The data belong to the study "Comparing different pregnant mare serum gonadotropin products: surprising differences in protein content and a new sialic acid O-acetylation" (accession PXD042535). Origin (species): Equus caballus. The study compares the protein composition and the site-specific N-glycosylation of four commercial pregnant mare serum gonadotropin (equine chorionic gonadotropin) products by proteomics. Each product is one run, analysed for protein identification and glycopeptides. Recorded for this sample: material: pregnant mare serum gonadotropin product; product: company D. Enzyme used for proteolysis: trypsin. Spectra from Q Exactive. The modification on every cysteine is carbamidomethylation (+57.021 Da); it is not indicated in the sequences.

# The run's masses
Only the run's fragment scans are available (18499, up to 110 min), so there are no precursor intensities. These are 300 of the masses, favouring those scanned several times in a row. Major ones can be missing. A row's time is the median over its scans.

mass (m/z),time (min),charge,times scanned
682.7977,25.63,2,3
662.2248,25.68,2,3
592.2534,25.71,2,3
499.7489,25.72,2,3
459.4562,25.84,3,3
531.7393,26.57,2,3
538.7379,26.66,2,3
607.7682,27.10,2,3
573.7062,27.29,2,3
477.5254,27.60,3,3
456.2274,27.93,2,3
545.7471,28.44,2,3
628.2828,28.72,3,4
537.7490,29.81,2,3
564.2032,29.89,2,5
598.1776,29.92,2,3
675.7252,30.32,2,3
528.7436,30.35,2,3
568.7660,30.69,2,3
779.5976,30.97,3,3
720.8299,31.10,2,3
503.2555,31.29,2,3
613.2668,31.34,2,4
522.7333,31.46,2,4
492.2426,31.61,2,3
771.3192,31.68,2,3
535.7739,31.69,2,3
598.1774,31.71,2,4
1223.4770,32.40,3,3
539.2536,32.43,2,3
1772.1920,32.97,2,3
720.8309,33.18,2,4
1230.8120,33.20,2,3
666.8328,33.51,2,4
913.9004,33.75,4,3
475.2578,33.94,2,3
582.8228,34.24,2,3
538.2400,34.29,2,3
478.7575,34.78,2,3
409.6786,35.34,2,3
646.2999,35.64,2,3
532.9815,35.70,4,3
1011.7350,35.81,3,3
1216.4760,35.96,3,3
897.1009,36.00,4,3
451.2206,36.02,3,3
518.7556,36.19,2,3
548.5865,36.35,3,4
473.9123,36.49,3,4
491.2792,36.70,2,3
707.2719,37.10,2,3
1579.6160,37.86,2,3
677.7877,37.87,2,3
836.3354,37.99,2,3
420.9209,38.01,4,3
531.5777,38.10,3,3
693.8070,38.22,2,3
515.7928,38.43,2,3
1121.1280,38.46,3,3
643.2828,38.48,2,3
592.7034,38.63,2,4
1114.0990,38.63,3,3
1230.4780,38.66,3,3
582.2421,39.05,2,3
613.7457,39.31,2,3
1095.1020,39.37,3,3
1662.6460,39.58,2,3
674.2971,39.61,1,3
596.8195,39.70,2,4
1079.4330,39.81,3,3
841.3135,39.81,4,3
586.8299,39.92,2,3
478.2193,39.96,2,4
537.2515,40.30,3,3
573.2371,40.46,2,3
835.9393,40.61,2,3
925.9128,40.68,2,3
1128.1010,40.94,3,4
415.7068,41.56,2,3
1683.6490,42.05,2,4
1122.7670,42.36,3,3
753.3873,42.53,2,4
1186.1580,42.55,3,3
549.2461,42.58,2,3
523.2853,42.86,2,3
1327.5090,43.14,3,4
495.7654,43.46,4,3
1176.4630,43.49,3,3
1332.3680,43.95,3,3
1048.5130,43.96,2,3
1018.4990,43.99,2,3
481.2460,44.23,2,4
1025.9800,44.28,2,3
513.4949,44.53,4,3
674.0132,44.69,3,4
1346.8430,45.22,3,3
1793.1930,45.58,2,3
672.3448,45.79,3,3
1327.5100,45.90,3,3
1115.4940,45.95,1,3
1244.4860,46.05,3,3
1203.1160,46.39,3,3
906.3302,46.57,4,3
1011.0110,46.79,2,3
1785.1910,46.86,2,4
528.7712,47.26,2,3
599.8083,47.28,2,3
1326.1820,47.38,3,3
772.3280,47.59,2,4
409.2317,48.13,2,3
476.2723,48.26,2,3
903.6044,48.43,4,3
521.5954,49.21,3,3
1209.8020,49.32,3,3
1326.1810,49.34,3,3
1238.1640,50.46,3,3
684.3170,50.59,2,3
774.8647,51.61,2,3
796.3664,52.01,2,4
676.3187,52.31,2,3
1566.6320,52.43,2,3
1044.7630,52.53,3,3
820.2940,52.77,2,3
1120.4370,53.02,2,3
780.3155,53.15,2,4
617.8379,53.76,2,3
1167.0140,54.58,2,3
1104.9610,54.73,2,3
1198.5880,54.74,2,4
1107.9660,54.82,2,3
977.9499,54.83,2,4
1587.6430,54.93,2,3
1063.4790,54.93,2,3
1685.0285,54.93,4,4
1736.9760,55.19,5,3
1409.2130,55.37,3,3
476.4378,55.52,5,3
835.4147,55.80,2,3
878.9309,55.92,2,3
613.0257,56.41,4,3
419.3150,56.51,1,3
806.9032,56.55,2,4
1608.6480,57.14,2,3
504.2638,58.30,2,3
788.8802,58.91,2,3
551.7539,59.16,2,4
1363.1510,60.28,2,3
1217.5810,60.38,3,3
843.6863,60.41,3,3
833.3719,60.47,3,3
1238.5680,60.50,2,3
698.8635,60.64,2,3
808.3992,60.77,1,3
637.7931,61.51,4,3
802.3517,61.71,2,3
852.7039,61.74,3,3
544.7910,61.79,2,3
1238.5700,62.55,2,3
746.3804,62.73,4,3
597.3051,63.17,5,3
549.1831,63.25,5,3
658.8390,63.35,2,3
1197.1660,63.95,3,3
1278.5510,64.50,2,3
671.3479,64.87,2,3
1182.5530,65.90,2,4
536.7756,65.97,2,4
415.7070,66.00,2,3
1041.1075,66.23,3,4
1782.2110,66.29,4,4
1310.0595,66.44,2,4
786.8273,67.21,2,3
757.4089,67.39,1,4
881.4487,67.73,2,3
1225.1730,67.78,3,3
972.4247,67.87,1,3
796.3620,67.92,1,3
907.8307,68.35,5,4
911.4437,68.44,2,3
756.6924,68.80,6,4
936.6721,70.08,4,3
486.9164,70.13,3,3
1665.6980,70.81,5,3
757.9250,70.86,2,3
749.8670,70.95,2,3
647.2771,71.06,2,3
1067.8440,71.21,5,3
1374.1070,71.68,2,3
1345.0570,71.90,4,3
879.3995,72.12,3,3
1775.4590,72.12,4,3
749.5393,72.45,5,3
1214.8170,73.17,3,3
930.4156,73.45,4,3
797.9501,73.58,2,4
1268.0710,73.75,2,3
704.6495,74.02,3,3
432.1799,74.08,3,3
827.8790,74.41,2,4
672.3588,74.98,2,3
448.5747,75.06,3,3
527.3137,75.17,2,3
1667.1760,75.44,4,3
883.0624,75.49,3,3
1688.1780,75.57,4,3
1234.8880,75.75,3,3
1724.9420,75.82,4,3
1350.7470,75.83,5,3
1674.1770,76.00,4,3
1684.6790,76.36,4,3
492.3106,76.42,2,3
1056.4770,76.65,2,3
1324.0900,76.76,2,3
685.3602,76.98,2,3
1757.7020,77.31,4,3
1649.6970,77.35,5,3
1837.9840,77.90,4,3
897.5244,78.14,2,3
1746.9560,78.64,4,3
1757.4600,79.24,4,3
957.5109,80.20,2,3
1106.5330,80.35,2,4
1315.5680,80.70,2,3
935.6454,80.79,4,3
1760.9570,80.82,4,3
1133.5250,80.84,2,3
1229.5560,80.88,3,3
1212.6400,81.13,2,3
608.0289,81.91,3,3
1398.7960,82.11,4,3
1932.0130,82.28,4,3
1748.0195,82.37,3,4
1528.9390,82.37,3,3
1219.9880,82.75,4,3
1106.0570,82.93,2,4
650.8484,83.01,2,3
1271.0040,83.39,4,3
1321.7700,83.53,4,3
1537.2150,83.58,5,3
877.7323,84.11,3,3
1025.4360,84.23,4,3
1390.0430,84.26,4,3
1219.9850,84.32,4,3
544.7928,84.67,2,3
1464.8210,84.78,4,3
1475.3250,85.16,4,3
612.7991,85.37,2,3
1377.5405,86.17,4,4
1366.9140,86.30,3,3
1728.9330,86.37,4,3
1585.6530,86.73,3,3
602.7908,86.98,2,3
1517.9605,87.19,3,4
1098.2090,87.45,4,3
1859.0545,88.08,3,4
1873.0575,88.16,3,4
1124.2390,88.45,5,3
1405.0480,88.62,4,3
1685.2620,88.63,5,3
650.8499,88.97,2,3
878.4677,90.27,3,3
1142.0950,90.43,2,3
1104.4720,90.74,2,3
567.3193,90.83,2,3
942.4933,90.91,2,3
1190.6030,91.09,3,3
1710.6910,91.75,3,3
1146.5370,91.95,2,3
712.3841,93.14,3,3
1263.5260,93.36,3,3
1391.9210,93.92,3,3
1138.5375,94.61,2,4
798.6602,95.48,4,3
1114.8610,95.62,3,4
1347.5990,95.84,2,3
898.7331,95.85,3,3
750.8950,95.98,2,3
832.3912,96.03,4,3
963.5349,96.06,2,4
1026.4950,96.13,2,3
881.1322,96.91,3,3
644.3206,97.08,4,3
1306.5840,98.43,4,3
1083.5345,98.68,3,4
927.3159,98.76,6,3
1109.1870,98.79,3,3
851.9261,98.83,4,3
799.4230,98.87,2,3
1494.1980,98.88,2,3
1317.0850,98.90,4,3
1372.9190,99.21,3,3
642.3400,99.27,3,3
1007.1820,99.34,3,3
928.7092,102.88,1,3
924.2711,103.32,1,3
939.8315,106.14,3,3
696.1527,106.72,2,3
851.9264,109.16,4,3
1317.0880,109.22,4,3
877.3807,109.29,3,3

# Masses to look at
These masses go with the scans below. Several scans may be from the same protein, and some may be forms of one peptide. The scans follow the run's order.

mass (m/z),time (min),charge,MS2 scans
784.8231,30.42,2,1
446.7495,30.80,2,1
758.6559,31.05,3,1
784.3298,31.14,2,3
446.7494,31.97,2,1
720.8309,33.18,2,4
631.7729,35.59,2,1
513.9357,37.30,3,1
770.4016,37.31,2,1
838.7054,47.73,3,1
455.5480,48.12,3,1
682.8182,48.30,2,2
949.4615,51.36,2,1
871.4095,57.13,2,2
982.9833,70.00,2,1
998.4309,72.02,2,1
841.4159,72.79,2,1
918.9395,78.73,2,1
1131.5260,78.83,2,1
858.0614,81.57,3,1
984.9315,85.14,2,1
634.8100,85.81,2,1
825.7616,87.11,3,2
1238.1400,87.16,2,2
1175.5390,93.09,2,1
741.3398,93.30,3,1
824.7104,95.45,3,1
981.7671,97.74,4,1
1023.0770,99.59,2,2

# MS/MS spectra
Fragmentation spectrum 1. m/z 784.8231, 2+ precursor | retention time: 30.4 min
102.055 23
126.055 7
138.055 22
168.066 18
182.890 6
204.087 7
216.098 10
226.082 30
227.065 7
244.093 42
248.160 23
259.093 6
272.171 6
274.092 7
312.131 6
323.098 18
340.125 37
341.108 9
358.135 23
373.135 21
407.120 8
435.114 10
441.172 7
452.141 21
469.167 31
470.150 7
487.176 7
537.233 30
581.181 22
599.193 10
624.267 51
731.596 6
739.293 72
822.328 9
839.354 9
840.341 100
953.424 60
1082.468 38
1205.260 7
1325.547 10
Candidates:
* ENNEELTN(deam)SCETK [99%]
Source protein: Thiol proteinase inhibitor (KNG1, F7C0D9)
Matched peaks: a1 at 102.055, a2 at 216.098, b2-H2O at 226.082, b2-NH3 at 227.065, b2 at 244.093, y2 at 248.160, int. EE at 259.093, b3-H2O at 340.125, b3-NH3 at 341.108, b3 at 358.135, int. NEE at 373.135, b4-H2O at 469.167, b4-NH3 at 470.150, b4 at 487.176, y4 at 537.233, b5-NH3 at 599.193, y5 at 624.267, y6 at 739.293, y7-H2O at 822.328, y7 at 840.341, y8 at 953.424, y9 at 1082.468, y11 at 1325.547

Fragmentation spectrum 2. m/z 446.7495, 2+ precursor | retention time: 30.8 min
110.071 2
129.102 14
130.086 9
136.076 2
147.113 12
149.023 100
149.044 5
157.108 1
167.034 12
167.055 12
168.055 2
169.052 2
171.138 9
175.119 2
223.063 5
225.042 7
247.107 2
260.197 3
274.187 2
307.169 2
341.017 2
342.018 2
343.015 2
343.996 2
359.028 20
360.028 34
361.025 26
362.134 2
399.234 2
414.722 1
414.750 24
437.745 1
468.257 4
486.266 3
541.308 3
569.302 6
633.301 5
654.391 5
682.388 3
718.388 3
Candidates:
* REISM(ox)LK [90%]
Source protein: Thiol proteinase inhibitor (KNG1, F7C0D9)
Matched peaks: y1-H2O at 129.102, y1-NH3 at 130.086, y1 at 147.113, y2 at 260.197, b3 at 399.234, precursor-CH4SO(2+) at 414.750, precursor-H2O(2+) at 437.745, b4-H2O at 468.257, b4 at 486.266, b5-CH4SO at 569.302, b5 at 633.301, b6-CH4SO at 682.388

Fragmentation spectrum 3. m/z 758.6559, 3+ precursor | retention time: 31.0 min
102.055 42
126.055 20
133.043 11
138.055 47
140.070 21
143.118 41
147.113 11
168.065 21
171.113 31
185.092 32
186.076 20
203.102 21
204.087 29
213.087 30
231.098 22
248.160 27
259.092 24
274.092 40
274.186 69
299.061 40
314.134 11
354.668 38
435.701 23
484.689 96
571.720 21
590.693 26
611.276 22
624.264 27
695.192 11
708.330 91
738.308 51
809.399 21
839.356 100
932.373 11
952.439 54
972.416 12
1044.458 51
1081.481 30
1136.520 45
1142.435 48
Candidates:
* ETTCSKENNEELTNSCETK [90%]
Source protein: Thiol proteinase inhibitor (KNG1, F7C0D9)
Matched peaks: a1 at 102.055, C(cam) immonium at 133.043, y1 at 147.113, a2 at 203.102, b2-H2O at 213.087, b2 at 231.098, y2 at 248.160, b3-H2O at 314.134, y5 at 624.264, y6 at 738.308, y7 at 839.356, b8-H2O at 932.373, y8 at 952.439, y9 at 1081.481

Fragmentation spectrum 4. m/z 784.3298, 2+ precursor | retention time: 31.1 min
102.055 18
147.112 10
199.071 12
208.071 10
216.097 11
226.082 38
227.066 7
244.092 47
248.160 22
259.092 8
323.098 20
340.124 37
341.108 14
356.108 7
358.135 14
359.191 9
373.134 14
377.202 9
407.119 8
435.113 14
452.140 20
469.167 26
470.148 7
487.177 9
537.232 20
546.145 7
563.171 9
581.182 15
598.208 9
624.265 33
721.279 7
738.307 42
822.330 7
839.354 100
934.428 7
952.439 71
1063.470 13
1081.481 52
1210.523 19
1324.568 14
Relative to scan 1, this peptide measures about 0.99 Da lighter. Recurring here: that scan's b2, b3, b4, y2, y4 and y5. Shifted by that mass: that scan's y6 to 738.307, y7 to 839.354, y8 to 952.439, y9 to 1081.481, y11 to 1324.568.
Candidates:
* ENNEELTNSCETK [99%]
Source protein: Thiol proteinase inhibitor (KNG1, F7C0D9)
Matched peaks: a1 at 102.055, y1 at 147.112, a2 at 216.097, b2-H2O at 226.082, b2-NH3 at 227.066, b2 at 244.092, y2 at 248.160, int. EE at 259.092, b3-H2O at 340.124, b3-NH3 at 341.108, b3 at 358.135, y3-H2O at 359.191, int. NEE at 373.134, y3 at 377.202, b4-H2O at 469.167, b4-NH3 at 470.148, b4 at 487.177, y4 at 537.232, b5-H2O at 598.208, y5 at 624.265, y6-NH3 at 721.279, y6 at 738.307, y7-NH3 at 822.330, y7 at 839.354, y8-H2O at 934.428, y8 at 952.439, y9-H2O at 1063.470, y9 at 1081.481, y10 at 1210.523, y11 at 1324.568

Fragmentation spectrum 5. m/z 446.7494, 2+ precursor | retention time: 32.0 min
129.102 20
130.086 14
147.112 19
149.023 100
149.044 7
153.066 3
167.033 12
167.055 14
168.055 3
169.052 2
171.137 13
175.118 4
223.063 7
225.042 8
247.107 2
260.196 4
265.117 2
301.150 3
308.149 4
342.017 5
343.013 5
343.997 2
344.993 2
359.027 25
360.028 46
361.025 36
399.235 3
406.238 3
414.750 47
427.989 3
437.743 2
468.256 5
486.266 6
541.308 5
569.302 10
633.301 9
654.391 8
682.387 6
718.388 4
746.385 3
Same precursor as scan 2. Recurring here: that scan's b3, b4, b5, y1 and y2.
Candidates:
* REISM(ox)LK [98%]
Source protein: Thiol proteinase inhibitor (KNG1, F7C0D9)
Matched peaks: y1-H2O at 129.102, y1-NH3 at 130.086, y1 at 147.112, y2 at 260.196, b5-H2O(2+) at 308.149, b3 at 399.235, precursor-CH4SO(2+) at 414.750, precursor-H2O(2+) at 437.743, b4-H2O at 468.256, b4 at 486.266, b5-CH4SO at 569.302, b5 at 633.301, b6-CH4SO at 682.387, a6 at 718.388, b6 at 746.385

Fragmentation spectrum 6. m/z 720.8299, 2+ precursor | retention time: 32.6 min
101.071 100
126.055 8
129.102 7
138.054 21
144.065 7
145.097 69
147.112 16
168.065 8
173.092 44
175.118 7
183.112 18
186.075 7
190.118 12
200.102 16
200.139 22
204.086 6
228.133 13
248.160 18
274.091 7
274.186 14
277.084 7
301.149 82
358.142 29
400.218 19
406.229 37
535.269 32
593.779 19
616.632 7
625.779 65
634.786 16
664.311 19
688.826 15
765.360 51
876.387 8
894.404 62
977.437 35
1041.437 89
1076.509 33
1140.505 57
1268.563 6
Candidates:
* TAQVM(ox)ETEEGTTK [99%]
Source protein: Thiol proteinase inhibitor (KNG1, F7C0D9)
Matched peaks: Q immonium at 101.071, y1-H2O at 129.102, a2 at 145.097, y1 at 147.112, b2 at 173.092, int. AQ at 200.102, int. QV-CO at 200.139, int. QV at 228.133, y2 at 248.160, int. M(ox)E at 277.084, b3 at 301.149, b4 at 400.218, y4 at 406.229, y5 at 535.269, y11-H2O(2+) at 625.779, y11(2+) at 634.786, y6 at 664.311, precursor-CH4SO(2+) at 688.826, y7 at 765.360, y8-H2O at 876.387, y8 at 894.404, y9-CH4SO at 977.437, y9 at 1041.437, y10-CH4SO at 1076.509, y10 at 1140.505, y11 at 1268.563

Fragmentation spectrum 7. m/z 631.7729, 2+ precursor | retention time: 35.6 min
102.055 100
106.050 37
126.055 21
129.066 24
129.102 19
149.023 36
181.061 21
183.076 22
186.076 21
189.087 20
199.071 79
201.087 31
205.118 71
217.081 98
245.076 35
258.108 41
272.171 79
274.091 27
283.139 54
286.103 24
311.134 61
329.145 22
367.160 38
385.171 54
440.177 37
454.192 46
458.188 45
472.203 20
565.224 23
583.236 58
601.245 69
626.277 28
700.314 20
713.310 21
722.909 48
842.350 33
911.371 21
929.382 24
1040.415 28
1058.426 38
Candidates:
* EAGAEPASESEVS [99%]
Source protein: Thiol proteinase inhibitor (KNG1, F7C0D9)
Matched peaks: a1 at 102.055, y1 at 106.050, int. AG at 129.066, b2-H2O at 183.076, int. SE-CO at 189.087, int. SE-H2O at 199.071, b2 at 201.087, y2 at 205.118, int. SE at 217.081, b3 at 258.108, b4-H2O at 311.134, b4 at 329.145, int. EPAS at 385.171, b5-H2O at 440.177, b5 at 458.188, int. PASES at 472.203, int. PASESE at 601.245, b7 at 626.277, b8 at 713.310, b9 at 842.350, b10-H2O at 911.371, b10 at 929.382, b11-H2O at 1040.415, b11 at 1058.426

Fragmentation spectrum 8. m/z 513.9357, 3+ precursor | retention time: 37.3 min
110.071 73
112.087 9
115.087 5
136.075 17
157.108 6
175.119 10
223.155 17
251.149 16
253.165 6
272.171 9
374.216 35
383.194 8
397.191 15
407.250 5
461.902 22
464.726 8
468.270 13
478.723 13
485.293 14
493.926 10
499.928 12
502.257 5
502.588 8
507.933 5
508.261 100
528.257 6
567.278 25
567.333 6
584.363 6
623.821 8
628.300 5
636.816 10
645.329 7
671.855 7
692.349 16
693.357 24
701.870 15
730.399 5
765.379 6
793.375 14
Candidates:
* HLRPCEYVGRPR [99%]
Source protein: Thiol proteinase inhibitor (KNG1, F7C0D9)
Matched peaks: H immonium at 110.071, R-NH3 immonium at 112.087, Y immonium at 136.075, y1-H2O at 157.108, y1 at 175.119, a2 at 223.155, b2 at 251.149, y2 at 272.171, y6(2+) at 374.216, b6(2+) at 397.191, b3 at 407.250, y4-NH3 at 468.270, b7(2+) at 478.723, y4 at 485.293, precursor-H2O(3+) at 507.933, precursor-NH3(3+) at 508.261, b8(2+) at 528.257, y9(2+) at 567.278, y5-NH3 at 567.333, y5 at 584.363, y10-NH3(2+) at 636.816, y10(2+) at 645.329, y11-NH3(2+) at 693.357, y11(2+) at 701.870, y6-NH3 at 730.399, a6 at 765.379, b6 at 793.375

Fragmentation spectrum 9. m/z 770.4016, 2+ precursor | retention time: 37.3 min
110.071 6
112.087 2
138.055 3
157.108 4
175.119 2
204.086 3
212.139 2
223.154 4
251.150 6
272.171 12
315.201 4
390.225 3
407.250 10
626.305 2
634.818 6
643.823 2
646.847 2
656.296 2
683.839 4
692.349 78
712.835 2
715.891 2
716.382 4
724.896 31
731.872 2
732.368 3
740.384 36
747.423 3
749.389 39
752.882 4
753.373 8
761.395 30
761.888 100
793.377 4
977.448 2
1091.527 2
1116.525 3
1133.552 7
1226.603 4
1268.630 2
Same neutral mass as scan 8, at another charge and at about the same time. Recurring here: that scan's b2, b3, b6, y1 and y2.
Candidates:
* HLRPCEYVGRPR [90%]
Source protein: Thiol proteinase inhibitor (KNG1, F7C0D9)
Matched peaks: H immonium at 110.071, R-NH3 immonium at 112.087, y1-H2O at 157.108, y1 at 175.119, a2 at 223.154, b2 at 251.150, y2 at 272.171, b3-NH3 at 390.225, b3 at 407.250, b10-NH3(2+) at 626.305, b10(2+) at 634.818, y6 at 747.423, precursor-H2O(2+) at 761.395, precursor-NH3(2+) at 761.888, b6 at 793.377, y9-NH3 at 1116.525, y9 at 1133.552, b10 at 1268.630

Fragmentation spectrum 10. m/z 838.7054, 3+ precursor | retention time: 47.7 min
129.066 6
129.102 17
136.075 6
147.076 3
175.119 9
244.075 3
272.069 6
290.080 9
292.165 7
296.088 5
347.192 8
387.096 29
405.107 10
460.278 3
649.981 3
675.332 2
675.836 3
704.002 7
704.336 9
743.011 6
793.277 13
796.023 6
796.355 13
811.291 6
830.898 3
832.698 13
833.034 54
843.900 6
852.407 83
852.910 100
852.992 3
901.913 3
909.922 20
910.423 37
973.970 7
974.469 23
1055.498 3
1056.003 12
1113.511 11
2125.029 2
Candidates:
* ECDYKDPEQAATGECTATVGRR [90%]
Source protein: Thiol proteinase inhibitor (KNG1, F7C0D9)
Matched peaks: Y immonium at 136.075, y1 at 175.119, b2-H2O at 272.069, b2 at 290.080, int. YK at 292.165, b3-H2O at 387.096, b3 at 405.107, y13(2+) at 675.332, y13(2+) isotope at 675.836, y19(3+) at 704.002, y19(3+) isotope at 704.336, b6-H2O at 793.277, b6 at 811.291, precursor-H2O(3+) at 832.698, precursor-NH3(3+) at 833.034, y16-NH3(2+) at 843.900, y16(2+) at 852.407, y16(2+) isotope at 852.910, y17(2+) at 909.922, y17(2+) isotope at 910.423, y18(2+) at 973.970, y19(2+) at 1055.498

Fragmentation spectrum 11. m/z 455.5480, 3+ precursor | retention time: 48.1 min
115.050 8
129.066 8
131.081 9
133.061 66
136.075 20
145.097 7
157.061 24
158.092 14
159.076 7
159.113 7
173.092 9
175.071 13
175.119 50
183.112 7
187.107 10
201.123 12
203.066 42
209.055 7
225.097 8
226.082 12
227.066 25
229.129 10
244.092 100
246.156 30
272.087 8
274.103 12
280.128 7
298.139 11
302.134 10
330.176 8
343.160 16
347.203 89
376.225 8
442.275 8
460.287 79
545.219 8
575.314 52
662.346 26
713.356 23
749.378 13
Candidates:
* DQVSDASSDLTAR [99%]
Source protein: Pantetheinase (VNN1, F6Z129)
Matched peaks: int. AS-CO at 131.081, int. TA-CO at 145.097, int. SS-H2O at 157.061, y1-NH3 at 158.092, int. AS at 159.076, int. VS-CO at 159.113, int. TA at 173.092, int. SS at 175.071, y1 at 175.119, int. VS at 187.107, int. SD at 203.066, b2-H2O at 226.082, b2-NH3 at 227.066, y2-NH3 at 229.129, b2 at 244.092, y2 at 246.156, int. SDA at 274.103, int. VSD at 302.134, y3-NH3 at 330.176, b3 at 343.160, y3 at 347.203, y4-H2O at 442.275, y4 at 460.287, b5 at 545.219, y5 at 575.314, y6 at 662.346, y7 at 749.378

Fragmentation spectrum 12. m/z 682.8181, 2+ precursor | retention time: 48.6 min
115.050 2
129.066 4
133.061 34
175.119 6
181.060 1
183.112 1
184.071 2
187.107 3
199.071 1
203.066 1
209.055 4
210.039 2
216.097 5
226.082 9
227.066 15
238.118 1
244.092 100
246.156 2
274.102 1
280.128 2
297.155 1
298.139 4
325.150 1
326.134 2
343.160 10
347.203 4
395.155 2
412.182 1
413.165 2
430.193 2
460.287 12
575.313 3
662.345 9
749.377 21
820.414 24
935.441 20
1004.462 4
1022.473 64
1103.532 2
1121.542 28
Same neutral mass as scan 11, at another charge and at about the same time. Recurring here: scan 11's b3, y1, y2, y3, y4, y5, y6 and y7.
Candidates:
* DQVSDASSDLTAR [99%]
Source protein: Pantetheinase (VNN1, F6Z129)
Matched peaks: y1 at 175.119, int. VS at 187.107, int. SD at 203.066, a2 at 216.097, b2-H2O at 226.082, b2-NH3 at 227.066, b2 at 244.092, y2 at 246.156, int. SDA at 274.102, b3-H2O at 325.150, b3-NH3 at 326.134, b3 at 343.160, y3 at 347.203, b4-H2O at 412.182, b4-NH3 at 413.165, b4 at 430.193, y4 at 460.287, y5 at 575.313, y6 at 662.345, y7 at 749.377, y8 at 820.414, y9 at 935.441, y10-H2O at 1004.462, y10 at 1022.473, y11-H2O at 1103.532, y11 at 1121.542

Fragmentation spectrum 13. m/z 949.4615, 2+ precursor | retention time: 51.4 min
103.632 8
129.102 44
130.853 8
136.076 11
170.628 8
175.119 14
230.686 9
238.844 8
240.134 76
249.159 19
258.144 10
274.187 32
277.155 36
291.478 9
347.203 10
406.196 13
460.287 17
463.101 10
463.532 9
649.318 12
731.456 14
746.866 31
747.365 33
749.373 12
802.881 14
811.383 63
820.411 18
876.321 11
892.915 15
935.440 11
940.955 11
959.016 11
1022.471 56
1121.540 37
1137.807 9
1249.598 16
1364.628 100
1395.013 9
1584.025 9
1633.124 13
Relative to scan 11, this peptide measures about 533.29 Da heavier. Recurring here: scan 11's y1, y3, y4 and y7.
Candidates:
* LYEKDQVSDASSDLTAR [99%]
Source protein: Pantetheinase (VNN1, F6Z129)
Matched peaks: Y immonium at 136.076, y1 at 175.119, int. EK-H2O at 240.134, a2 at 249.159, int. EK at 258.144, b2 at 277.155, y3 at 347.203, b3 at 406.196, y4 at 460.287, b5 at 649.318, y14(2+) at 746.866, y14(2+) isotope at 747.365, y7 at 749.373, y15(2+) at 811.383, y8 at 820.411, y16(2+) at 892.915, y9 at 935.440, y10 at 1022.471, y11 at 1121.540, y12 at 1249.598, y13 at 1364.628

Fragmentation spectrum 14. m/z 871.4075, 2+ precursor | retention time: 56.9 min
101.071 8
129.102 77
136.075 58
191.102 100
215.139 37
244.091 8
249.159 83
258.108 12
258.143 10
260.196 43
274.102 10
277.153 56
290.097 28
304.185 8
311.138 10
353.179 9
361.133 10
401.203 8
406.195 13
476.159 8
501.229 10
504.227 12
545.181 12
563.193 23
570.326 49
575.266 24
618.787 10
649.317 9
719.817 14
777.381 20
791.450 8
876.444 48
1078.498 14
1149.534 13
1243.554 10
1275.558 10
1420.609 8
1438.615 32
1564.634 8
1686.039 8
Compared with scan 13, this peptide measures about 156.11 Da lighter. The peaks in common include scan 13's b2, b3 and b5. Shifted by that mass: scan 13's y3 to 191.102 (y2 here), y4 to 304.185 (y3 here).
Candidates:
* LYEKDQVSDASSDLTA [99%]
Source protein: Pantetheinase (VNN1, F6Z129)
Matched peaks: Q immonium at 101.071, Y immonium at 136.075, y2 at 191.102, int. LT at 215.139, int. DQ at 244.091, a2 at 249.159, int. EK at 258.143, int. SDA at 274.102, b2 at 277.153, int. SSD at 290.097, y3 at 304.185, int. SDAS at 361.133, y4-H2O at 401.203, b3 at 406.195, int. EKDQ at 501.229, b10(2+) at 575.266, b11(2+) at 618.787, b5 at 649.317, b13(2+) at 719.817, b6 at 777.381, b7 at 876.444, b9 at 1078.498, b10 at 1149.534, b13-H2O at 1420.609, b13 at 1438.615

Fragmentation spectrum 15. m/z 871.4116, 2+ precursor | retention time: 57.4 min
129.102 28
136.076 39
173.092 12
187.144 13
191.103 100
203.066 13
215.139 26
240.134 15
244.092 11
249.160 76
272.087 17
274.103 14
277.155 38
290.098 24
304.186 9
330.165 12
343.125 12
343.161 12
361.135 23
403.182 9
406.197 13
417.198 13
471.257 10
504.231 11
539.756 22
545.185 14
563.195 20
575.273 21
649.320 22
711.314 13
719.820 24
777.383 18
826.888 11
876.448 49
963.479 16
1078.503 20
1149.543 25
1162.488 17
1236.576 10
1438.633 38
Same precursor as scan 14. The peaks in common include that scan's b7, b9, b10, b10(2+), b13, b13(2+), y2 and y3.
Candidates:
* LYEKDQVSDASSDLTA [99%]
Source protein: Pantetheinase (VNN1, F6Z129)
Matched peaks: Y immonium at 136.076, y2-H2O at 173.092, int. LT-CO at 187.144, y2 at 191.103, int. SD at 203.066, int. LT at 215.139, int. DQ at 244.092, a2 at 249.160, int. SSD-H2O at 272.087, int. SDA at 274.103, b2 at 277.155, int. SSD at 290.098, y3 at 304.186, int. DLT at 330.165, int. DQV at 343.161, int. SDAS at 361.135, int. SSDL at 403.182, b3 at 406.197, int. SDLT at 417.198, int. KDQV at 471.257, b9(2+) at 539.756, b10(2+) at 575.273, b5 at 649.320, b13-NH3(2+) at 711.314, b13(2+) at 719.820, b6 at 777.383, b15(2+) at 826.888, b7 at 876.448, b8 at 963.479, b9 at 1078.503, b10 at 1149.543, b11 at 1236.576, b13 at 1438.633

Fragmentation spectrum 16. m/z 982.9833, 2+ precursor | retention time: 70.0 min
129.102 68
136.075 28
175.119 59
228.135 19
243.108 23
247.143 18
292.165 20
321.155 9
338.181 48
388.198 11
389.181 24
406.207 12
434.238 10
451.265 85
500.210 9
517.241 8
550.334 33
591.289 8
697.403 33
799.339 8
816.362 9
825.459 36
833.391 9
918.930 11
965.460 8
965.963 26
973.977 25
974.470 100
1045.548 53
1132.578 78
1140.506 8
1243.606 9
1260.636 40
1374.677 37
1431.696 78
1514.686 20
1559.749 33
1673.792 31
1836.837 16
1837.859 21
Candidates:
* KYNQGNQSGYQFVLYR [99%]
Source protein: Thiol proteinase inhibitor (KNG1, F7C0D9)
Matched peaks: Y immonium at 136.075, y1 at 175.119, int. NQ at 243.108, int. FV at 247.143, b2 at 292.165, y2-NH3 at 321.155, y2 at 338.181, b3-H2O at 388.198, b3-NH3 at 389.181, b3 at 406.207, y3-NH3 at 434.238, y3 at 451.265, b4-NH3 at 517.241, y4 at 550.334, b5 at 591.289, y5 at 697.403, b7-NH3 at 816.362, y6 at 825.459, b7 at 833.391, y15(2+) at 918.930, precursor-H2O(2+) at 973.977, precursor-NH3(2+) at 974.470, y8 at 1045.548, y9 at 1132.578, b10 at 1140.506, y10-NH3 at 1243.606, y10 at 1260.636, y11 at 1374.677, y12 at 1431.696, b13 at 1514.686, y13 at 1559.749, y14 at 1673.792, y15 at 1836.837

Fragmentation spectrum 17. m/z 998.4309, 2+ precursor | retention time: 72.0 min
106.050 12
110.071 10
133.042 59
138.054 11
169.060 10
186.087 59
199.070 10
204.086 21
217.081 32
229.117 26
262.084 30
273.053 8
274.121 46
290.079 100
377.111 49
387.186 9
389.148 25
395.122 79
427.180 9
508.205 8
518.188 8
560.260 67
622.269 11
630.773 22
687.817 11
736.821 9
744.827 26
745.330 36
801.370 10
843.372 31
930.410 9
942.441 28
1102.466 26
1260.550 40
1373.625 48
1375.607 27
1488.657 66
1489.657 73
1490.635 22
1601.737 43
Candidates:
* GQMSRPGEVCSALDLCES [99%]
Source protein: Prosaposin (PSAP, F6YQM5)
Matched peaks: y1 at 106.050, C(cam) immonium at 133.042, b2-NH3 at 169.060, b2 at 186.087, y2-H2O at 217.081, int. EV at 229.117, int. CE-CO at 262.084, int. LC at 274.121, int. CE at 290.079, y3-H2O at 377.111, int. SALD at 387.186, int. EVC at 389.148, y3 at 395.122, y4 at 508.205, int. DLCE at 518.188, b5 at 560.260, b12(2+) at 630.773, b14(2+) at 744.827, b14(2+) isotope at 745.330, b15(2+) at 801.370, b8 at 843.372, b9 at 942.441, b10 at 1102.466, b12 at 1260.550, b13 at 1373.625, b14 at 1488.657, b14 isotope at 1489.657, b15 at 1601.737

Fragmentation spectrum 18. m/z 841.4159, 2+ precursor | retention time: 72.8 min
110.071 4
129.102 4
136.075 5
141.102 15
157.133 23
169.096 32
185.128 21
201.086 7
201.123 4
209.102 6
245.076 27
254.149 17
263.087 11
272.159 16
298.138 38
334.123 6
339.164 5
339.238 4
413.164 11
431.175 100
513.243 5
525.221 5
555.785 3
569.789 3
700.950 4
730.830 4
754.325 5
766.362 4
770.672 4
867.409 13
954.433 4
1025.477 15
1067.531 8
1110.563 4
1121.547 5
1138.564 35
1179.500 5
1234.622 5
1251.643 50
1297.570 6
Candidates:
* IASLTQNCHIIPAED [99%]
Source protein: Thiol proteinase inhibitor (KNG1, F7C0D9)
Matched peaks: H immonium at 110.071, int. PA-CO at 141.102, a2 at 157.133, int. PA at 169.096, b2 at 185.128, int. AE at 201.086, int. SL at 201.123, y2-H2O at 245.076, b3-H2O at 254.149, y2 at 263.087, b3 at 272.159, int. PAE at 298.138, y3 at 334.123, y4-H2O at 413.164, y4 at 431.175, b9(2+) at 513.243, int. NCHI at 525.221, b10(2+) at 569.789, y8 at 954.433, b9 at 1025.477, a10 at 1110.563, b10-NH3 at 1121.547, b10 at 1138.564, y10-NH3 at 1179.500, b11-NH3 at 1234.622, b11 at 1251.643, y11 at 1297.570

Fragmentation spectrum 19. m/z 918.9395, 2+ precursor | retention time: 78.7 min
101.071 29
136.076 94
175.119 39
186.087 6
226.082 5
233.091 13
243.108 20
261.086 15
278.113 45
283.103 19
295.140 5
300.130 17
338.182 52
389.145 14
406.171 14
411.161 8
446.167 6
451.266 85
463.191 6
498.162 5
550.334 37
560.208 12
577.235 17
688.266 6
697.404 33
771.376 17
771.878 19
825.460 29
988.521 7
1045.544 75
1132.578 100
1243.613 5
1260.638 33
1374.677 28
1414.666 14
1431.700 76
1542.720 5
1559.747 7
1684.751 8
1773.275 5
Compared with scan 16, this peptide measures about 128.09 Da lighter. Shared peaks include that scan's y5, y6, y8, y9, y10, y11, y12 and y13. Moved by the same mass: scan 16's b3 to 278.113 (b2 here), b5 to 463.191 (b4 here).
Candidates:
* YNQGNQSGYQFVLYR [99%]
Source protein: Thiol proteinase inhibitor (KNG1, F7C0D9)
Matched peaks: Q immonium at 101.071, Y immonium at 136.076, y1 at 175.119, int. QG at 186.087, int. NQ at 243.108, b2-NH3 at 261.086, b2 at 278.113, int. NQG at 300.130, y2 at 338.182, b3-NH3 at 389.145, b3 at 406.171, b4-NH3 at 446.167, y3 at 451.266, b4 at 463.191, y4 at 550.334, b5-NH3 at 560.208, b5 at 577.235, b6-NH3 at 688.266, y5 at 697.404, y13-H2O(2+) at 771.376, y13-H2O(2+) isotope at 771.878, y6 at 825.460, y7 at 988.521, y8 at 1045.544, y9 at 1132.578, y10-NH3 at 1243.613, y10 at 1260.638, y11 at 1374.677, y12-NH3 at 1414.666, y12 at 1431.700, y13-NH3 at 1542.720, y13 at 1559.747

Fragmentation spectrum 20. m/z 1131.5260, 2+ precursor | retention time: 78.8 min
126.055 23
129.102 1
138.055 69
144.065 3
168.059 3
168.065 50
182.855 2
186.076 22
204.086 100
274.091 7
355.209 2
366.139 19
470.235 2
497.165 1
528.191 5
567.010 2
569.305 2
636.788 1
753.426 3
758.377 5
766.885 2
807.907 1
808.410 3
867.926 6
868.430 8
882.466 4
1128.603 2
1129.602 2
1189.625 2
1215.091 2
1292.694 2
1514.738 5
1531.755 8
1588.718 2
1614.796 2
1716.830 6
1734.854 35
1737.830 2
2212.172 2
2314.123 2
Candidates: no reliable match

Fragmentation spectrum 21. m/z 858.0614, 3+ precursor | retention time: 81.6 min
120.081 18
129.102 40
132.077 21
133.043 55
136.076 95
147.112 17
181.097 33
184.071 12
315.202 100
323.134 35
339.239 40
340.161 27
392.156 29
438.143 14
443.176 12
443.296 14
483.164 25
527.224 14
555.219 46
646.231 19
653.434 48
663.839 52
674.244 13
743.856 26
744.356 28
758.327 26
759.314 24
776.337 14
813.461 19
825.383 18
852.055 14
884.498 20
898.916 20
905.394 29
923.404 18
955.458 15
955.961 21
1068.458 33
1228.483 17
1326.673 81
Candidates:
* QPNCYLFYCPSEEACPLKPAK [99%]
Source protein: MANSC domain containing 1 (MANSC1, A0A5F5Q0C3)
Matched peaks: F immonium at 120.081, y1-H2O at 129.102, C(cam) immonium at 133.043, Y immonium at 136.076, y1 at 147.112, y3 at 315.202, b3-NH3 at 323.134, int. PLK at 339.239, b3 at 340.161, int. NCY at 438.143, int. PSEE at 443.176, y4 at 443.296, b4-NH3 at 483.164, b5-NH3 at 646.231, y6 at 653.434, y12(2+) at 663.839, int. PSEEAC at 674.244, y13(2+) at 743.856, y13(2+) isotope at 744.356, b6-H2O at 758.327, b6-NH3 at 759.314, b6 at 776.337, y7 at 813.461, y14(2+) at 825.383, precursor-H2O(3+) at 852.055, y8 at 884.498, y15(2+) at 898.916, b7-H2O at 905.394, b7 at 923.404, y16(2+) at 955.458, y16(2+) isotope at 955.961, b8-H2O at 1068.458, b9-H2O at 1228.483, y12 at 1326.673

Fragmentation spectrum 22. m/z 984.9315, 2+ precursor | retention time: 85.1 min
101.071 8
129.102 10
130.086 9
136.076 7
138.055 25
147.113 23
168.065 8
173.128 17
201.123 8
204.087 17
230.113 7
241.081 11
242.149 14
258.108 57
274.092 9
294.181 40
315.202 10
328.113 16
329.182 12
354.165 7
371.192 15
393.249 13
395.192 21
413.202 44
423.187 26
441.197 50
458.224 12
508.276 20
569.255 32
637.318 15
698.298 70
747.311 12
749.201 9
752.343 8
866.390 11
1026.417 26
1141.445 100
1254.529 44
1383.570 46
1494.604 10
Candidates:
* QESLQEIDCNDEDVFK [98%]
Source protein: Thiol proteinase inhibitor (KNG1, F7C0D9)
Matched peaks: a1 at 101.071, y1-H2O at 129.102, y1-NH3 at 130.086, y1 at 147.113, int. SL-CO at 173.128, int. SL at 201.123, a2 at 230.113, b2-NH3 at 241.081, int. LQ at 242.149, b2 at 258.108, y2 at 294.181, b3-NH3 at 328.113, int. SLQ at 329.182, int. LQE at 371.192, y3 at 393.249, b4-NH3 at 441.197, b4 at 458.224, y4 at 508.276, b5-NH3 at 569.255, y5 at 637.318, b6-NH3 at 698.298, y12-H2O(2+) at 747.311, y6 at 752.343, y7 at 866.390, y8 at 1026.417, y9 at 1141.445, y10 at 1254.529, y11 at 1383.570, y12-NH3 at 1494.604

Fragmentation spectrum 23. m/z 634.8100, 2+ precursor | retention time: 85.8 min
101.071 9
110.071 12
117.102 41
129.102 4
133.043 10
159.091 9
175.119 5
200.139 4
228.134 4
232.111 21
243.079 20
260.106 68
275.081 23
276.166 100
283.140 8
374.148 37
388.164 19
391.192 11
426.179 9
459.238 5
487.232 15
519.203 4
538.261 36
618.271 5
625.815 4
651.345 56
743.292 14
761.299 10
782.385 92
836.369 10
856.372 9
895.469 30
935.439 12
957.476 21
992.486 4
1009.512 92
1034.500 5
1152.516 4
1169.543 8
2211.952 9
Candidates:
* VCNLMIFDTR [99%]
Source protein: MANSC domain containing 1 (MANSC1, A0A5F5Q0C3)
Matched peaks: C(cam) immonium at 133.043, y1 at 175.119, int. NL-CO at 200.139, int. NL at 228.134, a2 at 232.111, b2 at 260.106, int. CN at 275.081, y2 at 276.166, b3 at 374.148, int. CNL at 388.164, y3 at 391.192, a4 at 459.238, b4 at 487.232, int. CNLM at 519.203, y4 at 538.261, b5 at 618.271, y5 at 651.345, y6 at 782.385, y7 at 895.469, y8-NH3 at 992.486, y8 at 1009.512, y9-NH3 at 1152.516, y9 at 1169.543

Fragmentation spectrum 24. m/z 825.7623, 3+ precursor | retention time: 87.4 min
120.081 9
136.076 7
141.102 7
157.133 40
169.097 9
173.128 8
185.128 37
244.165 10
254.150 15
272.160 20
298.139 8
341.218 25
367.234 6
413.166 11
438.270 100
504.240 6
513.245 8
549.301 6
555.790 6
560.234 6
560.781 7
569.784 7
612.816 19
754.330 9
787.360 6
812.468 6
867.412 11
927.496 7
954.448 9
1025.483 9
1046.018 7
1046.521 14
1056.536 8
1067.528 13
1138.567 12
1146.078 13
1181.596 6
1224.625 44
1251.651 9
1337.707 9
Against scan 18, the neutral mass is about 793.45 Da heavier. The peaks in common include that scan's b2, b3, b9, b9(2+), b10, b10(2+) and b11. Shifted by that mass: scan 18's y2 to 1056.536 (y9 here), y4 to 1224.625 (y11 here).
Candidates:
* IASLTQNCHIIPAEDFVQPPPK [99%]
Source protein: Thiol proteinase inhibitor (KNG1, F7C0D9)
Matched peaks: F immonium at 120.081, int. PA-CO at 141.102, a2 at 157.133, int. PA at 169.097, b2 at 185.128, y2 at 244.165, b3-H2O at 254.150, b3 at 272.160, int. PAE at 298.139, y3 at 341.218, b4-H2O at 367.234, int. PAED at 413.166, y4 at 438.270, b9-H2O(2+) at 504.240, b9(2+) at 513.245, y5-NH3 at 549.301, int. PAEDF at 560.234, b10-H2O(2+) at 560.781, b10(2+) at 569.784, y11(2+) at 612.816, y7 at 812.468, y8 at 927.496, b9 at 1025.483, y18(2+) at 1046.018, y18(2+) isotope at 1046.521, y9 at 1056.536, b10 at 1138.567, y20(2+) at 1146.078, y21(2+) at 1181.596, y11 at 1224.625, b11 at 1251.651, y12 at 1337.707

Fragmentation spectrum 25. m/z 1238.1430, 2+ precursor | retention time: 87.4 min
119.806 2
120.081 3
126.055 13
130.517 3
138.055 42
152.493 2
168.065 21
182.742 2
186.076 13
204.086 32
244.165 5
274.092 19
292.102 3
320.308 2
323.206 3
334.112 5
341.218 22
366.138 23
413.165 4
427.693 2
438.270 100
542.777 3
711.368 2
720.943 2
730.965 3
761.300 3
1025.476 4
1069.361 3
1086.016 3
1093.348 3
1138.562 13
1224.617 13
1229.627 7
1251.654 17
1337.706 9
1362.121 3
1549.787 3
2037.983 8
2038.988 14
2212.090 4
Same neutral mass as scan 24, in a different charge state and at about the same time. Shared peaks include that scan's b9, b10, b11, y2, y3, y4, y11 and y12.
Candidates:
* IASLTQNCHIIPAEDFVQPPPK [90%]
Source protein: Thiol proteinase inhibitor (KNG1, F7C0D9)
Matched peaks: F immonium at 120.081, y2 at 244.165, y3-H2O at 323.206, y3 at 341.218, int. PAED at 413.165, y4 at 438.270, b7-NH3 at 711.368, b9 at 1025.476, b10 at 1138.562, y11 at 1224.617, precursor-NH3(2+) at 1229.627, b11 at 1251.654, y12 at 1337.706, b18 at 2037.983, b18 isotope at 2038.988

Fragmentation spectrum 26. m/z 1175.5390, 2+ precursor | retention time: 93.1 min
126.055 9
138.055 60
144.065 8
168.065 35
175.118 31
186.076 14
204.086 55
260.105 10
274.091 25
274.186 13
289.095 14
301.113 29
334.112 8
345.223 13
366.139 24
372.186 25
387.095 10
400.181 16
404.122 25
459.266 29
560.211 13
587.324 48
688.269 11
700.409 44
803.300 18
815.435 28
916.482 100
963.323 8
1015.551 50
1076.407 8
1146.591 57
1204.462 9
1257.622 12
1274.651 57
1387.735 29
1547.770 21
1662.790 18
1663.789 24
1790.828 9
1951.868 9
Candidates:
* AGGDVCQDCIQMVTDIQNAVR [99%]
Source protein: Prosaposin (PSAP, F6YQM5)
Matched peaks: y1 at 175.118, int. VC at 260.105, y2 at 274.186, int. CQ at 289.095, b4 at 301.113, y3 at 345.223, a5 at 372.186, b5 at 400.181, int. CQD at 404.122, y4 at 459.266, b6 at 560.211, y5 at 587.324, b7 at 688.269, y6 at 700.409, b8 at 803.300, y7 at 815.435, y8 at 916.482, b9 at 963.323, y9 at 1015.551, b10 at 1076.407, y10 at 1146.591, b11 at 1204.462, y11-NH3 at 1257.622, y11 at 1274.651, y12 at 1387.735, y13 at 1547.770, y14 at 1662.790, y14 isotope at 1663.789

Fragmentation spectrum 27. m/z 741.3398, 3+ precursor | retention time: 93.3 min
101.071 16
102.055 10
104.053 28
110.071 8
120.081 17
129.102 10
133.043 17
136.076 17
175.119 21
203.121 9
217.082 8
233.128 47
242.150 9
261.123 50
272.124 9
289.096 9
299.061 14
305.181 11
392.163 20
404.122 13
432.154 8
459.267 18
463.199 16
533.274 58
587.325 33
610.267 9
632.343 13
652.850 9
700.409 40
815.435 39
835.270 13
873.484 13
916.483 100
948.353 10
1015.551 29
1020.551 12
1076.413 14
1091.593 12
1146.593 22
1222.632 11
Relative to scan 26, this peptide measures about 128.07 Da lighter. Shared peaks include that scan's y1, y4, y5, y6, y7, y8, y9 and y10. Shifted by that mass: that scan's b5 to 272.124 (b3 here), b6 to 432.154 (b4 here), b9 to 835.270 (b7 here), b10 to 948.353 (b8 here), b11 to 1076.413 (b9 here).
Candidates:
* GDVCQDCIQMVTDIQNAVR [99%]
Source protein: Prosaposin (PSAP, F6YQM5)
Matched peaks: Q immonium at 101.071, M immonium at 104.053, C(cam) immonium at 133.043, y1 at 175.119, int. TD at 217.082, int. IQ at 242.150, b3 at 272.124, int. CQ at 289.096, int. CQD at 404.122, b4 at 432.154, y4 at 459.267, y5 at 587.325, y6 at 700.409, y7 at 815.435, b7 at 835.270, y8 at 916.483, b8 at 948.353, y9 at 1015.551, b9 at 1076.413, y10 at 1146.593

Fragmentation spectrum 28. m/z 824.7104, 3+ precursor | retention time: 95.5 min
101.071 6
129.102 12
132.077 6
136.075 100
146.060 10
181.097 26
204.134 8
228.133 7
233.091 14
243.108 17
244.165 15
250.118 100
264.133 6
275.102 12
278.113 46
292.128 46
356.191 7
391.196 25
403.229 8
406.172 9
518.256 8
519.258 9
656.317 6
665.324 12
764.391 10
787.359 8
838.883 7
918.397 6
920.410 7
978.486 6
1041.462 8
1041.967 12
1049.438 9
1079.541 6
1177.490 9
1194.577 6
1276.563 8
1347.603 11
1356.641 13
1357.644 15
Candidates:
* NYINQYSEIAVQMMMHM(ox)QPK [99%]
Source protein: Prosaposin (PSAP, F6YQM5)
Matched peaks: Q immonium at 101.071, y1-H2O at 129.102, Y immonium at 136.075, int. IN at 228.133, int. NQ at 243.108, y2 at 244.165, a2 at 250.118, b2 at 278.113, int. INQ at 356.191, b3 at 391.196, int. NQY at 406.172, y4 at 519.258, y5 at 656.317, y6 at 787.359, y14(2+) at 838.883, y7 at 918.397, y15(2+) at 920.410, y17(2+) at 1041.462, y17(2+) isotope at 1041.967, y8 at 1049.438, y9 at 1177.490, y10 at 1276.563, y11 at 1347.603
Probably co-isolated: YQYNTDVVFDAQGK (2+), giving y2 at 204.134, b2 at 292.128, y4 at 403.229, y5 at 518.256, y6 at 665.324, y7 at 764.391, y9 at 978.486, y10 at 1079.541, y12 at 1356.641

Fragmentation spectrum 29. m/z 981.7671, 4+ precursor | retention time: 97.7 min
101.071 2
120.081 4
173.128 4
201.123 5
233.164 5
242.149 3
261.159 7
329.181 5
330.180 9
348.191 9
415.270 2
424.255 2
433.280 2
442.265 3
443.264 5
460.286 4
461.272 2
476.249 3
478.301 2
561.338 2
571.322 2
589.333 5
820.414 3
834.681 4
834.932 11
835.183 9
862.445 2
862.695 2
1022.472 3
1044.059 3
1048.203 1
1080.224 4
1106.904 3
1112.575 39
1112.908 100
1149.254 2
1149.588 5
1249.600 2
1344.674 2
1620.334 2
Compared with scan 13, this peptide measures about 2026.13 Da heavier. The peaks in common include that scan's y4, y8, y10 and y12.
Candidates:
* LFSLQPPSGPVLTVTLYGRLYEKDQVSDASSDLTAR [90%]
Source protein: Pantetheinase (VNN1, F6Z129)
Matched peaks: Q immonium at 101.071, F immonium at 120.081, a2 at 233.164, b2 at 261.159, int. SLQ at 329.181, b3-H2O at 330.180, b3 at 348.191, a4 at 433.280, b4-H2O at 443.264, y4 at 460.286, b4 at 461.272, int. FSLQ at 476.249, a5 at 561.338, b5-H2O at 571.322, b5 at 589.333, y8 at 820.414, y10 at 1022.472, y30(3+) at 1080.224, y31(3+) at 1112.575, y31(3+) isotope at 1112.908, y12 at 1249.600, y24(2+) at 1344.674

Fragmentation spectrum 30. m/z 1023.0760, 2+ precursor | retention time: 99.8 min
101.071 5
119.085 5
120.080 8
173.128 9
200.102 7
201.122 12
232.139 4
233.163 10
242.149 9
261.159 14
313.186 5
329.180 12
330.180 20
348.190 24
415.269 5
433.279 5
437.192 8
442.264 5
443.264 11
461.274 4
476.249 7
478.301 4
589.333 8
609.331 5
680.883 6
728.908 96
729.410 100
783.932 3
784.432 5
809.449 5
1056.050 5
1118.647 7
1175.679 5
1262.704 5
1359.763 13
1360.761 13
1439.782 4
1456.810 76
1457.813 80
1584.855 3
Compared with scan 29, the neutral mass is about 1878.90 Da lighter. Shared peaks include scan 29's b2, b3, b4 and b5.
Candidates:
* LFSLQPPSGPVLTVTLYGR [99%]
Source protein: Pantetheinase (VNN1, F6Z129)
Matched peaks: Q immonium at 101.071, F immonium at 120.080, int. SL-CO at 173.128, int. SL at 201.122, y2 at 232.139, a2 at 233.163, int. LQ at 242.149, b2 at 261.159, int. SLQ at 329.180, b3-H2O at 330.180, b3 at 348.190, a4 at 433.279, b4-H2O at 443.264, b4 at 461.274, int. FSLQ at 476.249, b5 at 589.333, y5 at 609.331, y14(2+) at 728.908, y14(2+) isotope at 729.410, y15-H2O(2+) at 783.932, y15-NH3(2+) at 784.432, y7 at 809.449, y10 at 1118.647, y11 at 1175.679, y12 at 1262.704, y13 at 1359.763, y13 isotope at 1360.761, y14-NH3 at 1439.782, y14 at 1456.810, y14 isotope at 1457.813, y15 at 1584.855

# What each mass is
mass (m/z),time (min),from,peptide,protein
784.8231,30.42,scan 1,ENNEELTN(deam)SCETK,KNG1
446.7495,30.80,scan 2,REISM(ox)LK,KNG1
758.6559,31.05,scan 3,ETTCSKENNEELTNSCETK,KNG1
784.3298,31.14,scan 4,ENNEELTNSCETK,KNG1
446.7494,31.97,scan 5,REISM(ox)LK,KNG1
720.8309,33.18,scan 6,TAQVM(ox)ETEEGTTK,KNG1
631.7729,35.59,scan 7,EAGAEPASESEVS,KNG1
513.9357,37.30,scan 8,HLRPCEYVGRPR,KNG1
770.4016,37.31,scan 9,HLRPCEYVGRPR,KNG1
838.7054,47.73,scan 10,ECDYKDPEQAATGECTATVGRR,KNG1
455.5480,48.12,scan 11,DQVSDASSDLTAR,VNN1
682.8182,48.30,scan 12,DQVSDASSDLTAR,VNN1
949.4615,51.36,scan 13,LYEKDQVSDASSDLTAR,VNN1
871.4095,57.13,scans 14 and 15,LYEKDQVSDASSDLTA,VNN1
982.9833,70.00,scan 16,KYNQGNQSGYQFVLYR,KNG1
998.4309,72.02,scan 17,GQMSRPGEVCSALDLCES,PSAP
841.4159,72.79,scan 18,IASLTQNCHIIPAED,KNG1
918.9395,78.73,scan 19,YNQGNQSGYQFVLYR,KNG1
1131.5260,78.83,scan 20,unlabelled,-
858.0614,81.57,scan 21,QPNCYLFYCPSEEACPLKPAK,MANSC1
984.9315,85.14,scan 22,QESLQEIDCNDEDVFK,KNG1
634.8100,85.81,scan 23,VCNLMIFDTR,MANSC1
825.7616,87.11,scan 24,IASLTQNCHIIPAEDFVQPPPK,KNG1
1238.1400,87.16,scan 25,IASLTQNCHIIPAEDFVQPPPK,KNG1
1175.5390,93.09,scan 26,AGGDVCQDCIQMVTDIQNAVR,PSAP
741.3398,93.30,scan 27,GDVCQDCIQMVTDIQNAVR,PSAP
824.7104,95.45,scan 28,NYINQYSEIAVQMMMHM(ox)QPK,PSAP
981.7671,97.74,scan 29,LFSLQPPSGPVLTVTLYGRLYEKDQVSDASSDLTAR,VNN1
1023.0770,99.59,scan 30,LFSLQPPSGPVLTVTLYGR,VNN1

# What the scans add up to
- Scans 1, 2, 3, 4, 5, 6, 7, 8, 9, 10, 16, 18, 19, 22, 24 and 25: 12 peptides of Thiol proteinase inhibitor (KNG1, F7C0D9). These scans cover residues 19-34, 42-57, 92-113, 243-264, 327-345, 376-382 and 392-429 of its 429 residues.
- Scans 11, 12, 13, 14, 15, 29 and 30: 5 peptides of Pantetheinase (VNN1, F6Z129). These scans cover residues 461-496 of its 516 residues.
- Scans 17, 26, 27 and 28: 4 peptides of Prosaposin (PSAP, F6YQM5). These scans cover residues 123-140, 193-213 and 243-262 of its 551 residues.
- Scans 21 and 23: 2 peptides of MANSC domain containing 1 (MANSC1, A0A5F5Q0C3). These scans cover residues 44-53 and 58-78 of its 399 residues.